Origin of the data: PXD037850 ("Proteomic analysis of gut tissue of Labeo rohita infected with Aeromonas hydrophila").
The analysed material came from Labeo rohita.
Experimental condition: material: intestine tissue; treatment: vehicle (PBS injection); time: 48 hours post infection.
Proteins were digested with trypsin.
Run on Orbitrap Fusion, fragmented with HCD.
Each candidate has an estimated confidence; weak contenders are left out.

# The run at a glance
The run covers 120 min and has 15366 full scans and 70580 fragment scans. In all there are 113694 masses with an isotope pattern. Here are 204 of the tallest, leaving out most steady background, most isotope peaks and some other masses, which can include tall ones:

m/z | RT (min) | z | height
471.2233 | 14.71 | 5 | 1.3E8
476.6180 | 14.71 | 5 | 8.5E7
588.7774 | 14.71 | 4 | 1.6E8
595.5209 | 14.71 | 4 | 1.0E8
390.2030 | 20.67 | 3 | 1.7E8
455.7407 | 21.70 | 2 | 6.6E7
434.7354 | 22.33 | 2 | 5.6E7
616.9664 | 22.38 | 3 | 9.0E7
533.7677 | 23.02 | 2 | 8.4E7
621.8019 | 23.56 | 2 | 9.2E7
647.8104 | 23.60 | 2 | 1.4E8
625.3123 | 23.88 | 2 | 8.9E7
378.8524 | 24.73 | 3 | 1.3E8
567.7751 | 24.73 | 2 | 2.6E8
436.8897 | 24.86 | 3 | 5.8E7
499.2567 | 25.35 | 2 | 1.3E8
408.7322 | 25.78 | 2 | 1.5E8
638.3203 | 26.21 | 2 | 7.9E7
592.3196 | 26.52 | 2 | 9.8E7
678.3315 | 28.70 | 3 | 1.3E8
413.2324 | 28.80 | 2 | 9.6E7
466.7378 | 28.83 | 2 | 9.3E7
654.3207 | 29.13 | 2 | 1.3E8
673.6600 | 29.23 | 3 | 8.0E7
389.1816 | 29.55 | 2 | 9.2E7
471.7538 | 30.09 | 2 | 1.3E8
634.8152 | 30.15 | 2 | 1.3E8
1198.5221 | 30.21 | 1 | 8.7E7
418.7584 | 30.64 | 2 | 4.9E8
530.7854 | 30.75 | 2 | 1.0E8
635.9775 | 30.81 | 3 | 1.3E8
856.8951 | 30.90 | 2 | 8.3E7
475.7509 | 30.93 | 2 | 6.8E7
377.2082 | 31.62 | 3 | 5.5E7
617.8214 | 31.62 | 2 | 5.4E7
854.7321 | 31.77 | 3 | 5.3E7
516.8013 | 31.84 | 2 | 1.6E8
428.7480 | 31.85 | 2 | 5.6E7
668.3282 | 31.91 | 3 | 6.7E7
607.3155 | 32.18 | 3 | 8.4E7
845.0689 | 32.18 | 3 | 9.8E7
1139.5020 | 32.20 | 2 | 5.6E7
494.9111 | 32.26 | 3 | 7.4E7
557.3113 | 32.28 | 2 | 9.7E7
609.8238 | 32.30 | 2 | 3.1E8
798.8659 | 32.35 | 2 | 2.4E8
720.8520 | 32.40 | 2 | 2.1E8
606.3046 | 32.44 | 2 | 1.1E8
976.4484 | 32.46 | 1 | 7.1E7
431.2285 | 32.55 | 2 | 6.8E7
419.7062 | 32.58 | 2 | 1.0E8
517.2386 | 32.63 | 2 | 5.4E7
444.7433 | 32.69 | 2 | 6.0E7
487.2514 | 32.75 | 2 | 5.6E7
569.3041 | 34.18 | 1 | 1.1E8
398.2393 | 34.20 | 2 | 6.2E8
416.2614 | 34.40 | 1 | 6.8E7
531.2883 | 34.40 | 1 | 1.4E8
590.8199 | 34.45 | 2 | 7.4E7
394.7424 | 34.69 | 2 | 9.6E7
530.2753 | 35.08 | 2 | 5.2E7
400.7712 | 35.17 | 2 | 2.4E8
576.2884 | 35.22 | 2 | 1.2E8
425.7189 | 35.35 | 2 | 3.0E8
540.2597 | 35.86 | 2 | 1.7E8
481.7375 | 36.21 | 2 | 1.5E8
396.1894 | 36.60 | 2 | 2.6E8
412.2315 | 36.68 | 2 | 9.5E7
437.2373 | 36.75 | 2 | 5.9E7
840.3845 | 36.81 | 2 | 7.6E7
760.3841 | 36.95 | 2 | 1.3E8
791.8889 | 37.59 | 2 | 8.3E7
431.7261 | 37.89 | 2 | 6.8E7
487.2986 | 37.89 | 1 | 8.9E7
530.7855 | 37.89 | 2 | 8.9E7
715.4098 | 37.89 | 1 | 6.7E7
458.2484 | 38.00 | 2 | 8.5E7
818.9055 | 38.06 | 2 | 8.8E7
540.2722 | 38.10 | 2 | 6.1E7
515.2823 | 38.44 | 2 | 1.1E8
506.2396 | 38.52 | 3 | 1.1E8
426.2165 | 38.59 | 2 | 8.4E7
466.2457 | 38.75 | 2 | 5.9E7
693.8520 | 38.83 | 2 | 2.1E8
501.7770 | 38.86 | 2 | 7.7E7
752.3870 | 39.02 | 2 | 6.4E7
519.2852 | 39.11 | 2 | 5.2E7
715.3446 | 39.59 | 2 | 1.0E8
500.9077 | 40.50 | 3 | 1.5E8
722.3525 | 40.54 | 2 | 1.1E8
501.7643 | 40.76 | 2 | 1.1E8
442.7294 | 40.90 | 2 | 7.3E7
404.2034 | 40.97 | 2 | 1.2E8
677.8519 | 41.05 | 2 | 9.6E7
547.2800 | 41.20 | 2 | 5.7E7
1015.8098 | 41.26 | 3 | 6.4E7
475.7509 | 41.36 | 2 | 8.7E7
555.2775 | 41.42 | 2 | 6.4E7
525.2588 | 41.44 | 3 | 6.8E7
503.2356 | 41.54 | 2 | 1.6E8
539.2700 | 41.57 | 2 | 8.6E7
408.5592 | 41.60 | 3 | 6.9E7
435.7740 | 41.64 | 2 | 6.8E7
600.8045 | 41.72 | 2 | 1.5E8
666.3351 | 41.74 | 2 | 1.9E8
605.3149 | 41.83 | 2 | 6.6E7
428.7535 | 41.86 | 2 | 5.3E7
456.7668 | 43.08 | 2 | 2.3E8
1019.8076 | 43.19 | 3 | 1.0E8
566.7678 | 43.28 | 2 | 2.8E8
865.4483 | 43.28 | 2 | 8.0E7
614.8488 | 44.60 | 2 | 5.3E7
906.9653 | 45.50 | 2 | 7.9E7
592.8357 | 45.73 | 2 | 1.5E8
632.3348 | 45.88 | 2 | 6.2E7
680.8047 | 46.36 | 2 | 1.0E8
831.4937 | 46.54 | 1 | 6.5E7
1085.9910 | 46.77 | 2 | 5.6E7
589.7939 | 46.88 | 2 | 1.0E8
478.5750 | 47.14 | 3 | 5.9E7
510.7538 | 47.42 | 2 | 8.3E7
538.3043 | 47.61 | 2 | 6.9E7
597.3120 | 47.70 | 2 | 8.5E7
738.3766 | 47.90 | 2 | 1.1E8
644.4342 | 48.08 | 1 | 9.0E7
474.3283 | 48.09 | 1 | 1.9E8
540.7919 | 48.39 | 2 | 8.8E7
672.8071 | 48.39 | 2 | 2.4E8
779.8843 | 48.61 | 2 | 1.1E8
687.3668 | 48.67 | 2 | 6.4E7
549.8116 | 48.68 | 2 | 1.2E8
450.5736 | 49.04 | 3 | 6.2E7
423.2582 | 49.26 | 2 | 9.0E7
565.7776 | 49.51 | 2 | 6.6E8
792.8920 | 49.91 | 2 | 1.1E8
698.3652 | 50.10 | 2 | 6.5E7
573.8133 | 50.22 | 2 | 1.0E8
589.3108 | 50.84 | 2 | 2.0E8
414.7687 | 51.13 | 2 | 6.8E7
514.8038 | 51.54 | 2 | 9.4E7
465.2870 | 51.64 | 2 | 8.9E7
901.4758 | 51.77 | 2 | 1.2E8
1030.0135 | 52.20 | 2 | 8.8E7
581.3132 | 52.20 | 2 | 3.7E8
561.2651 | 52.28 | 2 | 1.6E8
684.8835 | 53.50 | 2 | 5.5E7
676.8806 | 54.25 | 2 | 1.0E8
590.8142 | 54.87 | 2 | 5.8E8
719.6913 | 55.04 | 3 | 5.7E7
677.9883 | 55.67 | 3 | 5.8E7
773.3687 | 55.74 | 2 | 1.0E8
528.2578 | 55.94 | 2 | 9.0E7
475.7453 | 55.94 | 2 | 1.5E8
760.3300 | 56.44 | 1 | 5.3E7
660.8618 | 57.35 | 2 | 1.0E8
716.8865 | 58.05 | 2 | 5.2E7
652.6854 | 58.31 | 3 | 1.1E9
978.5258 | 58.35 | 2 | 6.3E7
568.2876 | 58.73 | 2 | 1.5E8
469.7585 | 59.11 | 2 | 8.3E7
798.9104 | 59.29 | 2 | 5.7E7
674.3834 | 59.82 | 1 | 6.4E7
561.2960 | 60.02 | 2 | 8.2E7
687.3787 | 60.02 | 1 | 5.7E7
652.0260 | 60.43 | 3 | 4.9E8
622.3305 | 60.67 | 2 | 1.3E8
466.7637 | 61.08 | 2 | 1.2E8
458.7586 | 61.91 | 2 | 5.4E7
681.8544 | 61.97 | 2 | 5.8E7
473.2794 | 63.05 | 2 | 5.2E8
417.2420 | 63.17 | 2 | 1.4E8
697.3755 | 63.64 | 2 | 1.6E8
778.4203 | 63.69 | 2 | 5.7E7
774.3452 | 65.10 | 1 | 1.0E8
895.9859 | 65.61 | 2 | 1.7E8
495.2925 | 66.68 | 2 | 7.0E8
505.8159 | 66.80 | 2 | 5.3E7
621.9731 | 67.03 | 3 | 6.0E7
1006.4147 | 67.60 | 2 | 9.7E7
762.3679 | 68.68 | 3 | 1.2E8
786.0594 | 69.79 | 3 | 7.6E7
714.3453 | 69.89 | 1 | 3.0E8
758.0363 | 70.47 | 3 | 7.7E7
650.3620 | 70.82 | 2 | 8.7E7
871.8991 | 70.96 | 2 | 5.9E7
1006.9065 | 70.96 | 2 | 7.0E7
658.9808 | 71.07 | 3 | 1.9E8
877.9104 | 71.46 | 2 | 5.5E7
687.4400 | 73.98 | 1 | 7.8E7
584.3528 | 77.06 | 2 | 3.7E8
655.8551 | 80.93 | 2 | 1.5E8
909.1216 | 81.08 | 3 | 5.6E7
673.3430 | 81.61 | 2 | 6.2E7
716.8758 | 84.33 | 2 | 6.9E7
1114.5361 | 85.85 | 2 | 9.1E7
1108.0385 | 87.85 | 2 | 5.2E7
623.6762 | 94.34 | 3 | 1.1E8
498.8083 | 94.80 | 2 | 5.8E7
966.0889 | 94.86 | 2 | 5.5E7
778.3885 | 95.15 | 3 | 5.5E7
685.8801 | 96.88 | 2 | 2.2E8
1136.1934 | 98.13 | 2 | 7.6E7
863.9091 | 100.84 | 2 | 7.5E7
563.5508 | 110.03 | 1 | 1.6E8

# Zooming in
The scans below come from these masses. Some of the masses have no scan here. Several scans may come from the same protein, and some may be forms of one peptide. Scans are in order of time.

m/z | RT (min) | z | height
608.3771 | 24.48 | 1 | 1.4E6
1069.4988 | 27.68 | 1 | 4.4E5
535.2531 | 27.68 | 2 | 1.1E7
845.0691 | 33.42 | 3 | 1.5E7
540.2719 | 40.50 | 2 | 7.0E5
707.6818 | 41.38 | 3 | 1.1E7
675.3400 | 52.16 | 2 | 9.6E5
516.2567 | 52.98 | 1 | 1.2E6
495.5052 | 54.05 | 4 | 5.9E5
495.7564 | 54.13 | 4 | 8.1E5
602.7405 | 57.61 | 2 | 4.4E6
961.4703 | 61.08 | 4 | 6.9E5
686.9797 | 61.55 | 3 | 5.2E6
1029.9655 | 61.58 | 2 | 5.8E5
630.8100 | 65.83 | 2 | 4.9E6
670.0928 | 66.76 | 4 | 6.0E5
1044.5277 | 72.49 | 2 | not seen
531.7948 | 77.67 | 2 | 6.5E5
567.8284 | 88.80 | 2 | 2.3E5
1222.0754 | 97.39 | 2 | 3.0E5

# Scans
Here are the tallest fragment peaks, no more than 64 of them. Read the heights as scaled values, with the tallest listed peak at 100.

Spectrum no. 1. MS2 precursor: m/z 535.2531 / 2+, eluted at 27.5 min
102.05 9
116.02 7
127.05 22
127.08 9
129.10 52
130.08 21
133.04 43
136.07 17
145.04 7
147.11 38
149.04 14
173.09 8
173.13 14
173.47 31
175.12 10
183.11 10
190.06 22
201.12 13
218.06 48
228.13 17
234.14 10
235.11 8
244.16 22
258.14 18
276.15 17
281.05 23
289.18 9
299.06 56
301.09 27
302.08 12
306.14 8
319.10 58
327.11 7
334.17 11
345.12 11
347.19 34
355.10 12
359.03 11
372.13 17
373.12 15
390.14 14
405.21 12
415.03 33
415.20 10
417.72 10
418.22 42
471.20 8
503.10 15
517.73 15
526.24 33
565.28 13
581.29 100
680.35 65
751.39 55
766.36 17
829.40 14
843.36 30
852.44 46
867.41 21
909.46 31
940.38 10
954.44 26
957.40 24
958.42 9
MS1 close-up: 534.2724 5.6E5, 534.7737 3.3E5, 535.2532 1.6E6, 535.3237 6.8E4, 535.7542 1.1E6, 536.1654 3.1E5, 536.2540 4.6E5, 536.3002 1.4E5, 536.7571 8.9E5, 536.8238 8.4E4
Putative peptide: C(cam)GTAVYAAEK, almost certain, 99%
Protein: Cysteine and glycine-rich protein 1 (H4Q32_012539, A0ABQ8MM44)
Fragment matches:
* 102.05 = imm E
* 129.10 = y1-H2O
* 130.08 = y1-NH3
* 133.04 = a1
* 136.07 = imm Y
* 147.11 = y1
* 173.09 = int TA
* 190.06 = a2
* 218.06 = b2
* 235.11 = int YA
* 258.14 = y2-H2O
* 276.15 = y2
* 301.09 = b3-H2O
* 306.14 = int YAA
* 319.10 = b3
* 334.17 = int AVY
* 347.19 = y3
* 372.13 = b4-H2O
* 390.14 = b4
* 405.21 = int AVYA
* 417.72 = y8-H2O++
* 418.22 = y4
* 471.20 = b5-H2O
* 526.24 = parent-H2O++
* 581.29 = y5
* 680.35 = y6
* 751.39 = y7
* 852.44 = y8
* 909.46 = y9

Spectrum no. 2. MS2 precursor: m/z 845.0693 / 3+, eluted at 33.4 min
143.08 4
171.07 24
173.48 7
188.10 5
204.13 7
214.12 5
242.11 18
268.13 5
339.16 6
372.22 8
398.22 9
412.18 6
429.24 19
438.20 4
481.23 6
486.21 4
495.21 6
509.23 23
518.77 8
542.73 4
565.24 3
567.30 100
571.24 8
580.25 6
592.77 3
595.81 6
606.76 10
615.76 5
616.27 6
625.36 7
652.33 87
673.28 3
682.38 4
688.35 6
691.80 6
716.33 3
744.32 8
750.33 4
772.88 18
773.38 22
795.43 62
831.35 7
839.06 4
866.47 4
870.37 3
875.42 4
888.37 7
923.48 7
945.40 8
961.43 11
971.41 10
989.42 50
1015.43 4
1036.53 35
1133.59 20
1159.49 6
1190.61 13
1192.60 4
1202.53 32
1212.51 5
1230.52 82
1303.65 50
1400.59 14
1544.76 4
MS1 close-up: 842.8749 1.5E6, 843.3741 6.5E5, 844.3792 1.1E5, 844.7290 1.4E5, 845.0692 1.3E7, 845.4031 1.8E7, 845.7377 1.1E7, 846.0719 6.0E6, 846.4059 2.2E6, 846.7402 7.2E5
Putative peptide: none found

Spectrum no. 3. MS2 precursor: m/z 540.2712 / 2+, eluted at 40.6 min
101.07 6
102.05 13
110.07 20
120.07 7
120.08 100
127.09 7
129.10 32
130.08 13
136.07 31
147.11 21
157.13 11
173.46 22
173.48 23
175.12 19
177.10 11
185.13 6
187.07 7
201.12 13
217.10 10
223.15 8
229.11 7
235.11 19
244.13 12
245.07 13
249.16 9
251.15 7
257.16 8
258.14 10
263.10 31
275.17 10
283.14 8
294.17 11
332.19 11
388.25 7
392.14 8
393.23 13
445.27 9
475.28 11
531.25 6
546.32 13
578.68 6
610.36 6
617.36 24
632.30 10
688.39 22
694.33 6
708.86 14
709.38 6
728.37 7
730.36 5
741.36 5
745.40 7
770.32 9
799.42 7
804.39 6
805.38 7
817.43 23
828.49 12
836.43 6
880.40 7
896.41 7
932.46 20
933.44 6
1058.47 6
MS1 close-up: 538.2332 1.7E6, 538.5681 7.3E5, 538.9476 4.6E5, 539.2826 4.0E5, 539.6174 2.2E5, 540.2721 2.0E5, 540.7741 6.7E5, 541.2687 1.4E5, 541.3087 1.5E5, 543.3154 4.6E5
Putative peptide: FDEAAASLQK, almost certain, 99%
Protein: Gamma-soluble NSF attachment protein (H4Q32_020564, A0ABQ8LHA0)
Fragment matches:
* 101.07 = imm Q
* 102.05 = imm E
* 120.08 = imm F
* 129.10 = y1-H2O
* 130.08 = y1-NH3
* 147.11 = y1
* 201.12 = int SL
* 235.11 = a2
* 245.07 = int DE
* 257.16 = y2-H2O
* 258.14 = y2-NH3
* 263.10 = b2
* 275.17 = y2
* 388.25 = y3
* 392.14 = b3
* 475.28 = y4
* 546.32 = y5
* 617.36 = y6
* 688.39 = y7
* 799.42 = y8-H2O
* 817.43 = y8
* 932.46 = y9
* 933.44 = b9

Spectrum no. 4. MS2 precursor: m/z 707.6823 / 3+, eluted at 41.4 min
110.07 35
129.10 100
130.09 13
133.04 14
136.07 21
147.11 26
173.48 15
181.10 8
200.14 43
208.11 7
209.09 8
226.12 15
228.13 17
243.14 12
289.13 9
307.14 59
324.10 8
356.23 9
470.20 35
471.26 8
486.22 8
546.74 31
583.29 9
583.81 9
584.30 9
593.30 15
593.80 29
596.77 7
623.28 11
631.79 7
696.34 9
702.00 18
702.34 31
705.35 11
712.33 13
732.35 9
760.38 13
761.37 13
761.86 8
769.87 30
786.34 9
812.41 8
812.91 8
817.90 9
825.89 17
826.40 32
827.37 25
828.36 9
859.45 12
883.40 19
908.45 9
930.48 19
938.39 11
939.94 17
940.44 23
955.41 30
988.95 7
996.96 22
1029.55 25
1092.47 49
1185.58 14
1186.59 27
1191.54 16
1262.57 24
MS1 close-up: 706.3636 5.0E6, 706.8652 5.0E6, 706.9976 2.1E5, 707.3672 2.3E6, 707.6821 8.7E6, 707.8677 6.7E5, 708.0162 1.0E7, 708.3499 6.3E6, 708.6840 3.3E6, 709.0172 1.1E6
Putative peptide: KNLDSTTVAVHQDEIYC(cam)K, more likely than not, 65%; or KNLDSTTVAVHENEIYC(cam)K, less likely, 35%
More than one peptide fits the precursor and some of the fragments.
Protein: Cysteine and glycine-rich protein 1 (H4Q32_012539, A0ABQ8MM44), if the peptide is right
Fragment matches (top candidate):
* 110.07 = imm H
* 129.10 = y1-H2O
* 130.09 = y1-NH3
* 133.04 = imm C(cam)
* 136.07 = imm Y
* 147.11 = y1
* 200.14 = int NL-CO
* 226.12 = b2-NH3
* 228.13 = int NL
* 243.14 = b2
* 289.13 = y2-H2O
* 307.14 = y2
* 324.10 = int YC(cam)
* 356.23 = b3
* 470.20 = y3
* 471.26 = b4
* 486.22 = int QDEI
* 546.74 = y8++
* 583.29 = y4
* 583.81 = b11++
* 623.28 = y10-NH3++
* 631.79 = y10++
* 702.00 = parent-NH3+++
* 702.34 = parent-NH3+++ M+1
* 705.35 = b13++
* 712.33 = y5
* 760.38 = b7
* 769.87 = b14++
* 817.90 = b15-NH3++
* 825.89 = y14++
* 859.45 = b8
* 883.40 = y15++
* 930.48 = b9
* 938.39 = y7-NH3
* 939.94 = y16++
* 940.44 = y16++ M+1
* 955.41 = y7
* 996.96 = y17++
* 1029.55 = b10
* 1092.47 = y8
* 1191.54 = y9
* 1262.57 = y10

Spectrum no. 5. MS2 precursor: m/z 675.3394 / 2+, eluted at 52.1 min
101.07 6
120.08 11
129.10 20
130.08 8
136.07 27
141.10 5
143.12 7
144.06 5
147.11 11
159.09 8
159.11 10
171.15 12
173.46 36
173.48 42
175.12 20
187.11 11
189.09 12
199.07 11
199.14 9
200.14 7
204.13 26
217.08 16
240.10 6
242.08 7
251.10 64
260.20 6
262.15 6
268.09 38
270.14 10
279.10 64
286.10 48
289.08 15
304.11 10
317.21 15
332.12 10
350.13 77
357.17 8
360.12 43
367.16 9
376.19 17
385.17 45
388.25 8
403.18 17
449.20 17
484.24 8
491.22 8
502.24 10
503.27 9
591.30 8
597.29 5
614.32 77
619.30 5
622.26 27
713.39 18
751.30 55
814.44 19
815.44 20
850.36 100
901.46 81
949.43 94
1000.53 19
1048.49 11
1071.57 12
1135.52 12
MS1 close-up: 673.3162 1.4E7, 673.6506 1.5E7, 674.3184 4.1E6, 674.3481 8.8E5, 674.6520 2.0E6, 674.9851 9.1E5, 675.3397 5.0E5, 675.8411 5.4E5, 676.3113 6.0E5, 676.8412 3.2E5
Putative peptide: DYAVSTVPVQDR, almost certain, 99%
Protein: N(G),N(G)-dimethylarginine dimethylaminohydrolase 1 (ROHU_029844, A0A498M2T9)
Fragment matches:
* 101.07 = imm Q
* 136.07 = imm Y
* 175.12 = y1
* 251.10 = a2
* 279.10 = b2
* 332.12 = b3-H2O
* 350.13 = b3
* 449.20 = b4
* 597.29 = y5-NH3
* 614.32 = y5
* 713.39 = y6
* 814.44 = y7
* 901.46 = y8
* 1000.53 = y9
* 1071.57 = y10
Another precursor seems to contribute: DTSVVVEMDNSR [z=2] - b2 217.08, y2 262.15, b3 304.11, y3 376.19, b4 403.18, y4 491.22, b5 502.24, y5 622.26, y6 751.30, y7 850.36, y8 949.43, y9 1048.49

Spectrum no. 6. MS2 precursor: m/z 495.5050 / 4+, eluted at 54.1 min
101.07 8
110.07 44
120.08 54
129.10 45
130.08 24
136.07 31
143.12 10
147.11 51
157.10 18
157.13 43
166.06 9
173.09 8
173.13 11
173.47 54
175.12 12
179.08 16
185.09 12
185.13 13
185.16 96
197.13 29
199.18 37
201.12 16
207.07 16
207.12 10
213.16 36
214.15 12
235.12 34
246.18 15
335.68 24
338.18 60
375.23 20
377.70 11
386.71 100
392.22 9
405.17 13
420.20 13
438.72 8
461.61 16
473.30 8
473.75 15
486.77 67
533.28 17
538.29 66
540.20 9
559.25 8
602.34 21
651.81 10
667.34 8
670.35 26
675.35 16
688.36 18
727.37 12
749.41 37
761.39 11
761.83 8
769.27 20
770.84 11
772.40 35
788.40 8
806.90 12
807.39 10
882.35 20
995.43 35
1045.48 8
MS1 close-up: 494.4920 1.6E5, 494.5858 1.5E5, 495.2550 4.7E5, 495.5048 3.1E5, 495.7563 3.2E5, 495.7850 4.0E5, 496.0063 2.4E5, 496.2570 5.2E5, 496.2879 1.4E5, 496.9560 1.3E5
Putative peptide: LVLLNDEHTGDPHYLSR, highly likely, 90%
Protein: Uncharacterized protein (H4Q32_021151, A0ABQ8M2F0)
Fragment matches:
* 110.07 = imm H
* 136.07 = imm Y
* 175.12 = y1
* 185.16 = a2
* 213.16 = b2
* 338.18 = y5++
* 375.23 = y3
* 377.70 = y6-H2O++
* 386.71 = y6++
* 538.29 = y4
* 675.35 = y5
* 761.83 = y13-H2O++
* 770.84 = y13++
* 772.40 = y6

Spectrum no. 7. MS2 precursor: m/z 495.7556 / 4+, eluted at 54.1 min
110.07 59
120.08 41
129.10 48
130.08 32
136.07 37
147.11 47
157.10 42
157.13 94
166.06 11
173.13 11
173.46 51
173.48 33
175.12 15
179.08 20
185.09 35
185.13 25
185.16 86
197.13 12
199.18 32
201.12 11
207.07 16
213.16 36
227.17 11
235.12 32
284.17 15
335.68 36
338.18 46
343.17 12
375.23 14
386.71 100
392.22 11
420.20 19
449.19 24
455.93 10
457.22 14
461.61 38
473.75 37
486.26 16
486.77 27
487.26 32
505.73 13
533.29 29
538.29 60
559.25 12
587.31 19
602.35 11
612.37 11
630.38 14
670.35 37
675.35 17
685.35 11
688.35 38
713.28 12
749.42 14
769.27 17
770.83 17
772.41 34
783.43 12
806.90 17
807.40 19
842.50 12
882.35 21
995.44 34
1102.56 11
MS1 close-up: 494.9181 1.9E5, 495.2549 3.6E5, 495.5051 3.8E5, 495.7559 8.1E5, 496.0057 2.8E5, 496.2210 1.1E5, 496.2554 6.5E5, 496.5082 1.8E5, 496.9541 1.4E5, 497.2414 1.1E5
Putative peptide: LVLLNDEHTGDPHYLSR picked at isotope +1, highly likely, 90%
Protein: Uncharacterized protein (H4Q32_021151, A0ABQ8M2F0)
Fragment matches:
* 110.07 = imm H
* 136.07 = imm Y
* 175.12 = y1
* 185.16 = a2
* 213.16 = b2
* 338.18 = y5++
* 375.23 = y3
* 386.71 = y6++
* 538.29 = y4
* 675.35 = y5
* 770.83 = y13++
* 772.41 = y6

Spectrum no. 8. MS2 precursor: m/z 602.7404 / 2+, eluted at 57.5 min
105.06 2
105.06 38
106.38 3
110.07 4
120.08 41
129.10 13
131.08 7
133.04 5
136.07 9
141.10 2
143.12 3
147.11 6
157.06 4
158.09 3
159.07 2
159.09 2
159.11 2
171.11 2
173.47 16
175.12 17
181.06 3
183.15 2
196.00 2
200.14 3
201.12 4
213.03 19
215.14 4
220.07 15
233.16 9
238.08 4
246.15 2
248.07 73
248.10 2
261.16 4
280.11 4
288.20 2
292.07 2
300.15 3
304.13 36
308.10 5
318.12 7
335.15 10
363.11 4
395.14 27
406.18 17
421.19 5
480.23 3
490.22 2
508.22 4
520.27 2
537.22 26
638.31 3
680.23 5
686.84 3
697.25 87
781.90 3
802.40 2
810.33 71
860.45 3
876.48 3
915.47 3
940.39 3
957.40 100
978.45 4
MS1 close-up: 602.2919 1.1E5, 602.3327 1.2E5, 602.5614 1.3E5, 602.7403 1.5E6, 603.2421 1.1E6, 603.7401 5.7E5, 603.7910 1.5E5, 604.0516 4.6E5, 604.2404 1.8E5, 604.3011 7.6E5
Putative peptide: SC(cam)FLC(cam)MAC(cam)R, almost certain, 99%
Protein: Cysteine and glycine-rich protein 1 (H4Q32_012539, A0ABQ8MM44)
Fragment matches:
* 120.08 = imm F
* 133.04 = imm C(cam)
* 158.09 = y1-NH3
* 175.12 = y1
* 220.07 = a2
* 233.16 = int FL-CO
* 248.07 = b2
* 261.16 = int FL
* 280.11 = int C(cam)F-CO
* 292.07 = int C(cam)M
* 308.10 = int C(cam)F
* 318.12 = y2-NH3
* 335.15 = y2
* 363.11 = int C(cam)MA
* 395.14 = b3
* 406.18 = y3
* 421.19 = int C(cam)FL
* 480.23 = a4
* 508.22 = b4
* 537.22 = y4
* 680.23 = y5-NH3
* 697.25 = y5
* 810.33 = y6
* 957.40 = y7

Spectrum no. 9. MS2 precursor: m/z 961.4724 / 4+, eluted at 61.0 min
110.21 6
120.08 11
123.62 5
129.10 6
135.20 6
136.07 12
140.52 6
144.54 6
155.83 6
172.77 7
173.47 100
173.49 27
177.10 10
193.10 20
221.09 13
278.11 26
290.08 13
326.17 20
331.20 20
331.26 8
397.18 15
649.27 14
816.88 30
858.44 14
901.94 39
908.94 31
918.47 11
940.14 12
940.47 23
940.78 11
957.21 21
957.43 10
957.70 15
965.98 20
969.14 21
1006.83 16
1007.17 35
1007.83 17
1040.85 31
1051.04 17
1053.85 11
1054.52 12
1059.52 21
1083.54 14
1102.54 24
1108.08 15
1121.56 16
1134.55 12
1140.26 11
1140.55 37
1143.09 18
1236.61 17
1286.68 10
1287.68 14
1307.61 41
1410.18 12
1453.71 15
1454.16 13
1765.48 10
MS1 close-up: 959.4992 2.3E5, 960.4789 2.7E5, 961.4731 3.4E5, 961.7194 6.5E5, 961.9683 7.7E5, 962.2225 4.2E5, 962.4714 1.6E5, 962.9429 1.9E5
Putative peptide: GYGFGGGAGTLSMDTGEALGIKPAGQTSHRPTNNPNPSK, highly likely, 90%
Protein: Cysteine and glycine-rich protein 1 (H4Q32_012539, A0ABQ8MM44)
Fragment matches:
* 120.08 = imm F
* 129.10 = y1-H2O
* 136.07 = imm Y
* 193.10 = a2
* 221.09 = b2
* 278.11 = b3
* 331.20 = y3
* 649.27 = b8-H2O
* 901.94 = y17++
* 940.14 = y27+++
* 940.47 = y27+++ M+1
* 957.21 = parent-NH3++++
* 965.98 = y18++
* 969.14 = y28+++
* 1006.83 = y29+++
* 1007.17 = y29+++ M+1
* 1051.04 = y20++
* 1059.52 = y31+++
* 1143.09 = y22++

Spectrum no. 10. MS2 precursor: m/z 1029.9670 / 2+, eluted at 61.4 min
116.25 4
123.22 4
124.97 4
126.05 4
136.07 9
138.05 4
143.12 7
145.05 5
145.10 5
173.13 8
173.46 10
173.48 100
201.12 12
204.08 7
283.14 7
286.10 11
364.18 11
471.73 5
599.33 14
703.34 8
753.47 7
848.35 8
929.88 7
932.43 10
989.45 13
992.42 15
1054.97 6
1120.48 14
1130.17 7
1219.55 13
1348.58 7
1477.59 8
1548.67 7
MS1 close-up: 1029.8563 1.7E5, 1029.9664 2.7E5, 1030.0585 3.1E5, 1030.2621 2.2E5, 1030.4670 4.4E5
Putative peptide: TVYFAEEVQC(cam)EGQSFHK, almost certain, 99%
Protein: Cysteine and glycine-rich protein 1 (H4Q32_012539, A0ABQ8MM44)
Fragment matches:
* 136.07 = imm Y
* 173.13 = a2
* 201.12 = b2
* 364.18 = b3
* 703.34 = y6
* 929.88 = y15++
* 992.42 = y8
* 1120.48 = y9
* 1219.55 = y10
* 1348.58 = y11
* 1548.67 = y13

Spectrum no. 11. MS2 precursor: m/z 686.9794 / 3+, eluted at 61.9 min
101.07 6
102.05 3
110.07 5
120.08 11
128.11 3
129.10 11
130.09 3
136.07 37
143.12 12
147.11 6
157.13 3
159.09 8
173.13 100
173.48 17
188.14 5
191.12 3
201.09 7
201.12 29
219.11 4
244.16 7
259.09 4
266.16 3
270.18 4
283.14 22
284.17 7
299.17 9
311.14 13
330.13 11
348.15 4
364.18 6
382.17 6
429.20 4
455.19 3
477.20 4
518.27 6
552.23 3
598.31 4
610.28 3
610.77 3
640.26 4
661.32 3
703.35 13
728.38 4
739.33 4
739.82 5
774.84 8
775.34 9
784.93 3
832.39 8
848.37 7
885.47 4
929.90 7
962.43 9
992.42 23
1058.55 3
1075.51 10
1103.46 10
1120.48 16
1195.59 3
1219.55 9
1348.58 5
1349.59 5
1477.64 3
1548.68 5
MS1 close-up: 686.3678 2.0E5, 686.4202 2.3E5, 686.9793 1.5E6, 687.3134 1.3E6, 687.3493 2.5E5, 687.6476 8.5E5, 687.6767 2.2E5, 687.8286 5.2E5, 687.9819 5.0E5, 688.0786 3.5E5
Same neutral mass as scan 10, in a different charge state and at about the same time. Shared peaks include scan 10's b3, y6, y8, y9, y10, y11, y13 and y15++.
Putative peptide: TVYFAEEVQC(cam)EGQSFHK, almost certain, 99%
Protein: Cysteine and glycine-rich protein 1 (H4Q32_012539, A0ABQ8MM44)
Fragment matches:
* 101.07 = imm Q
* 102.05 = imm E
* 110.07 = imm H
* 120.08 = imm F
* 129.10 = y1-H2O
* 130.09 = y1-NH3
* 136.07 = imm Y
* 147.11 = y1
* 173.13 = a2
* 191.12 = int FA-CO
* 201.09 = int AE
* 201.12 = b2
* 219.11 = int FA
* 259.09 = int EE
* 266.16 = y2-H2O
* 283.14 = int YF-CO
* 284.17 = y2
* 311.14 = int YF
* 330.13 = int AEE
* 348.15 = int FAE
* 364.18 = b3
* 382.17 = int YFA
* 429.20 = int AEEV
* 477.20 = int FAEE
* 518.27 = y4
* 552.23 = y9-NH3++
* 610.28 = y10++
* 703.35 = y6
* 739.33 = y12++
* 739.82 = y12++ M+1
* 774.84 = y13++
* 775.34 = y13++ M+1
* 832.39 = y7
* 848.37 = y14++
* 929.90 = y15++
* 992.42 = y8
* 1103.46 = y9-NH3
* 1120.48 = y9
* 1219.55 = y10
* 1348.58 = y11
* 1349.59 = y11 M+1
* 1477.64 = y12
* 1548.68 = y13

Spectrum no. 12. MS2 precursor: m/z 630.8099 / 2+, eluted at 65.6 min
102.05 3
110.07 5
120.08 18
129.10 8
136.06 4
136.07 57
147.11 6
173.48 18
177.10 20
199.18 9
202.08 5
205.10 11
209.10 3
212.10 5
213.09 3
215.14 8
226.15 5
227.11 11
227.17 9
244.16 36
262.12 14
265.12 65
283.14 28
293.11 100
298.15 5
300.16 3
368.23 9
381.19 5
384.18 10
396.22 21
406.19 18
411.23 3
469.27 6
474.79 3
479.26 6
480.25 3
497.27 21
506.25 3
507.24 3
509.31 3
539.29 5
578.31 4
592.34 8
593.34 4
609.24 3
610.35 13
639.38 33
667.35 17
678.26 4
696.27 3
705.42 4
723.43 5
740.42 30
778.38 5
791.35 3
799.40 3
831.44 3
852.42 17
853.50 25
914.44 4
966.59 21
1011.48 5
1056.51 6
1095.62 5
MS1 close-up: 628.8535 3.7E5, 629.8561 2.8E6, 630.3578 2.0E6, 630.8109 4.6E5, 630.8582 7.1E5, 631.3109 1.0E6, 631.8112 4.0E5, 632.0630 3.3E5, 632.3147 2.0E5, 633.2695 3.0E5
Putative peptide: GFGFGQGAGALAHA, almost certain, 98%
Protein: Cysteine and glycine-rich protein 1 (H4Q32_012539, A0ABQ8MM44)
Fragment matches:
* 110.07 = imm H
* 120.08 = imm F
* 177.10 = a2
* 205.10 = b2
* 209.10 = y2-H2O
* 227.11 = y2
* 262.12 = b3
* 298.15 = y3
* 411.23 = y4
* 539.29 = y6
* 667.35 = y8
* 778.38 = y9-NH3
* 852.42 = y10
* 1056.51 = y12

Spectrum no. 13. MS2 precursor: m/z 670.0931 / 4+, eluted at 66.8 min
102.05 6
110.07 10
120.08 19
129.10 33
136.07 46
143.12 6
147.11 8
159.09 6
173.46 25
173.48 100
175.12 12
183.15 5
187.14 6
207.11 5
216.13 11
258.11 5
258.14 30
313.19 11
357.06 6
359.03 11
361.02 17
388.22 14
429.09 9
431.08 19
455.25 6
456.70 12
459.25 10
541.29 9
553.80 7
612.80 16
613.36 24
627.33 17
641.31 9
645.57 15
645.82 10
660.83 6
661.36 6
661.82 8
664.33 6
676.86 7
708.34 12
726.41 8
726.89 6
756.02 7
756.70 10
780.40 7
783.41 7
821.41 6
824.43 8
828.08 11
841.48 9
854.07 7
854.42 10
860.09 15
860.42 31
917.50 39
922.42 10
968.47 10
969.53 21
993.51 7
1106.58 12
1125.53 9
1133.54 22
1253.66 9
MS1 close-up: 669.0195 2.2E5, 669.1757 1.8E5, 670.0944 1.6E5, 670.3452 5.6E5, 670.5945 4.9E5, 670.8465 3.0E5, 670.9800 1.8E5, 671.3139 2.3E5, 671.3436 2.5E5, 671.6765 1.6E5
Putative peptide: VPSKPEEEDTNVVFHENLPELVR, highly likely, 90%
Protein: Uncharacterized protein (H4Q32_021151, A0ABQ8M2F0)
Fragment matches:
* 102.05 = imm E
* 110.07 = imm H
* 120.08 = imm F
* 175.12 = y1
* 313.19 = int PSK
* 553.80 = y9++
* 613.36 = y5
* 627.33 = y10++
* 676.86 = y11++
* 726.41 = y12++
* 756.02 = y19+++
* 783.41 = y13++
* 860.09 = y22+++
* 860.42 = y22+++ M+1
* 969.53 = y8
* 1106.58 = y9
* 1133.54 = y19++
* 1253.66 = y10

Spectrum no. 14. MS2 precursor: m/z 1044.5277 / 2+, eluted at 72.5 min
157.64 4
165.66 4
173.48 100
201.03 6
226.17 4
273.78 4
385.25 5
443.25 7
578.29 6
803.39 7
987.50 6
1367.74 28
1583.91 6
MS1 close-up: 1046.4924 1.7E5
Putative peptide: TVC(cam)SMAAPGLIAIGSSEPAQK, about even, 60%
Protein: N(G),N(G)-dimethylarginine dimethylaminohydrolase 1 (ROHU_029844, A0A498M2T9), if the peptide is right
Fragment matches:
* 443.25 = y4
* 803.39 = y8
* 987.50 = y10
* 1367.74 = y14

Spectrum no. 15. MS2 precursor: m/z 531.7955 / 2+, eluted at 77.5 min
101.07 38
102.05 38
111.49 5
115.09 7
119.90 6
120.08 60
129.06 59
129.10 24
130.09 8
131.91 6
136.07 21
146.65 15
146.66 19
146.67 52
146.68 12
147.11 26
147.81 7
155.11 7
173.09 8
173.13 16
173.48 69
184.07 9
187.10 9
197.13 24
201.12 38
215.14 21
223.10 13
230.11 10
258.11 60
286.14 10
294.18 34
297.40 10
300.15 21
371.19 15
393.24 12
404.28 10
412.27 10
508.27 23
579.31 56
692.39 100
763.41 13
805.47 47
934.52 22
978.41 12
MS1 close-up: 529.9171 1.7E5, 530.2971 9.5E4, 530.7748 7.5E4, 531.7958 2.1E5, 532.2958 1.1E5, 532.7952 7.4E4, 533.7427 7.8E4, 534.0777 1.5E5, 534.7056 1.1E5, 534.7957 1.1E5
Putative peptide: GAEILADVFK, almost certain, 99%
Protein: N(G),N(G)-dimethylarginine dimethylaminohydrolase 1 (ROHU_029844, A0A498M2T9)
Fragment matches:
* 101.07 = a2
* 102.05 = imm E
* 120.08 = imm F
* 129.06 = b2
* 129.10 = y1-H2O
* 130.09 = y1-NH3
* 147.11 = y1
* 230.11 = a3
* 258.11 = b3
* 286.14 = int ADV
* 294.18 = y2
* 300.15 = int LAD
* 371.19 = b4
* 393.24 = y3
* 508.27 = y4
* 579.31 = y5
* 692.39 = y6
* 805.47 = y7
* 934.52 = y8

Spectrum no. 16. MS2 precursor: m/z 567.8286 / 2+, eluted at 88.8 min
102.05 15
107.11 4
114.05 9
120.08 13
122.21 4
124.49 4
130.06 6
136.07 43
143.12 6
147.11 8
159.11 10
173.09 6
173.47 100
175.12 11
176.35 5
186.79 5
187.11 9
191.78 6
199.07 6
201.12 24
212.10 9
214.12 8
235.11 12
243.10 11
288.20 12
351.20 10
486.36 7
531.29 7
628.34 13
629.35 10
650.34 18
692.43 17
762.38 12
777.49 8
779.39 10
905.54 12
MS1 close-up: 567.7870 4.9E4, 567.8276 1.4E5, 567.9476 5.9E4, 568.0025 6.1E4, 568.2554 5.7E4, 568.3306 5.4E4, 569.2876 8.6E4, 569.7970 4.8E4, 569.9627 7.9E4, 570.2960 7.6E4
Putative peptide: no peptide assigned

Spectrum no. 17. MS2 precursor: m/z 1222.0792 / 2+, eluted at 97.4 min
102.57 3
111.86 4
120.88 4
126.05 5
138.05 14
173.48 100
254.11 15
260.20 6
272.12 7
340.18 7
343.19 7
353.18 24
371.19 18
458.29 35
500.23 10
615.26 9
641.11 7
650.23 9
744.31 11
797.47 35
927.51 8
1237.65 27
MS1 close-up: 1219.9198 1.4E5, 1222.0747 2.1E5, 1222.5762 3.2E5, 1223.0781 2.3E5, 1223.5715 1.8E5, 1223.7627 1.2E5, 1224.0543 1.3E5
Putative peptide: (ac)-AASVEDEFEDAPDVEPLEPTLK, highly likely, 90%
Protein: Bestrophin-2-like protein (ASNA1, A0A498LUM0)
Fragment matches:
* 254.11 = b3-H2O
* 260.20 = y2
* 272.12 = b3
* 340.18 = int EPL
* 343.19 = a4
* 353.18 = b4-H2O
* 371.19 = b4
* 458.29 = y4
* 500.23 = b5
* 615.26 = b6
* 744.31 = b7
* 797.47 = y7
* 1237.65 = y11

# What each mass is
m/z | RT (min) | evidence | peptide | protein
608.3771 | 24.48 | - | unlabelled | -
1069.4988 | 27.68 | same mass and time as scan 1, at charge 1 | C(cam)GTAVYAAEK | Cysteine and glycine-rich protein 1 (A0ABQ8MM44)
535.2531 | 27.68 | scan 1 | C(cam)GTAVYAAEK | Cysteine and glycine-rich protein 1 (A0ABQ8MM44)
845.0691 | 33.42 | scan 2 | unlabelled | -
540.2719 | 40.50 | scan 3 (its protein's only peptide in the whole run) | FDEAAASLQK | Gamma-soluble NSF attachment protein (A0ABQ8LHA0) (rests on one peptide)
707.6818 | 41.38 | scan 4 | KNLDSTTVAVHQDEIYC(cam)K (uncertain) | Cysteine and glycine-rich protein 1 (A0ABQ8MM44), if the peptide is right
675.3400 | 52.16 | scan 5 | DYAVSTVPVQDR | N(G),N(G)-dimethylarginine dimethylaminohydrolase 1 (A0A498M2T9)
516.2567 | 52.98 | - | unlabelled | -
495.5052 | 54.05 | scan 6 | LVLLNDEHTGDPHYLSR | Uncharacterized protein (A0ABQ8M2F0)
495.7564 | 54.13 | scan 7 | LVLLNDEHTGDPHYLSR picked at isotope +1 | Uncharacterized protein (A0ABQ8M2F0)
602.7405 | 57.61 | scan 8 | SC(cam)FLC(cam)MAC(cam)R | Cysteine and glycine-rich protein 1 (A0ABQ8MM44)
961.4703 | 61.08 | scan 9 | GYGFGGGAGTLSMDTGEALGIKPAGQTSHRPTNNPNPSK | Cysteine and glycine-rich protein 1 (A0ABQ8MM44)
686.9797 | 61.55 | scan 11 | TVYFAEEVQC(cam)EGQSFHK | Cysteine and glycine-rich protein 1 (A0ABQ8MM44)
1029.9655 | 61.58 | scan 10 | TVYFAEEVQC(cam)EGQSFHK | Cysteine and glycine-rich protein 1 (A0ABQ8MM44)
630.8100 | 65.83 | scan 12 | GFGFGQGAGALAHA | Cysteine and glycine-rich protein 1 (A0ABQ8MM44)
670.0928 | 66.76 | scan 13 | VPSKPEEEDTNVVFHENLPELVR | Uncharacterized protein (A0ABQ8M2F0)
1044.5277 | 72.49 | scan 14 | TVC(cam)SMAAPGLIAIGSSEPAQK (uncertain) | N(G),N(G)-dimethylarginine dimethylaminohydrolase 1 (A0A498M2T9), if the peptide is right
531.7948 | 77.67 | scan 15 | GAEILADVFK | N(G),N(G)-dimethylarginine dimethylaminohydrolase 1 (A0A498M2T9)
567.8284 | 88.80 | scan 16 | unlabelled | -
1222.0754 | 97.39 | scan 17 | (ac)-AASVEDEFEDAPDVEPLEPTLK | ASNA1

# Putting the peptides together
- Scans 1, 8, 9, 10, 11 and 12: 5 peptides of Cysteine and glycine-rich protein 1 (H4Q32_012539, A0ABQ8MM44). These scans cover residues 24-49, 78-116, 130-139 and 193-206 of its 207 residues. Scan 4 may belong here too.
- Scans 5 and 15: 2 peptides of N(G),N(G)-dimethylarginine dimethylaminohydrolase 1 (ROHU_029844, A0A498M2T9). These scans cover residues 74-95 of its 209 residues. Scan 14 may belong here too.
- Scans 6, 7 and 13: 2 peptides of Uncharacterized protein (H4Q32_021151, A0ABQ8M2F0). These scans cover residues 196-218 and 298-314 of its 396 residues.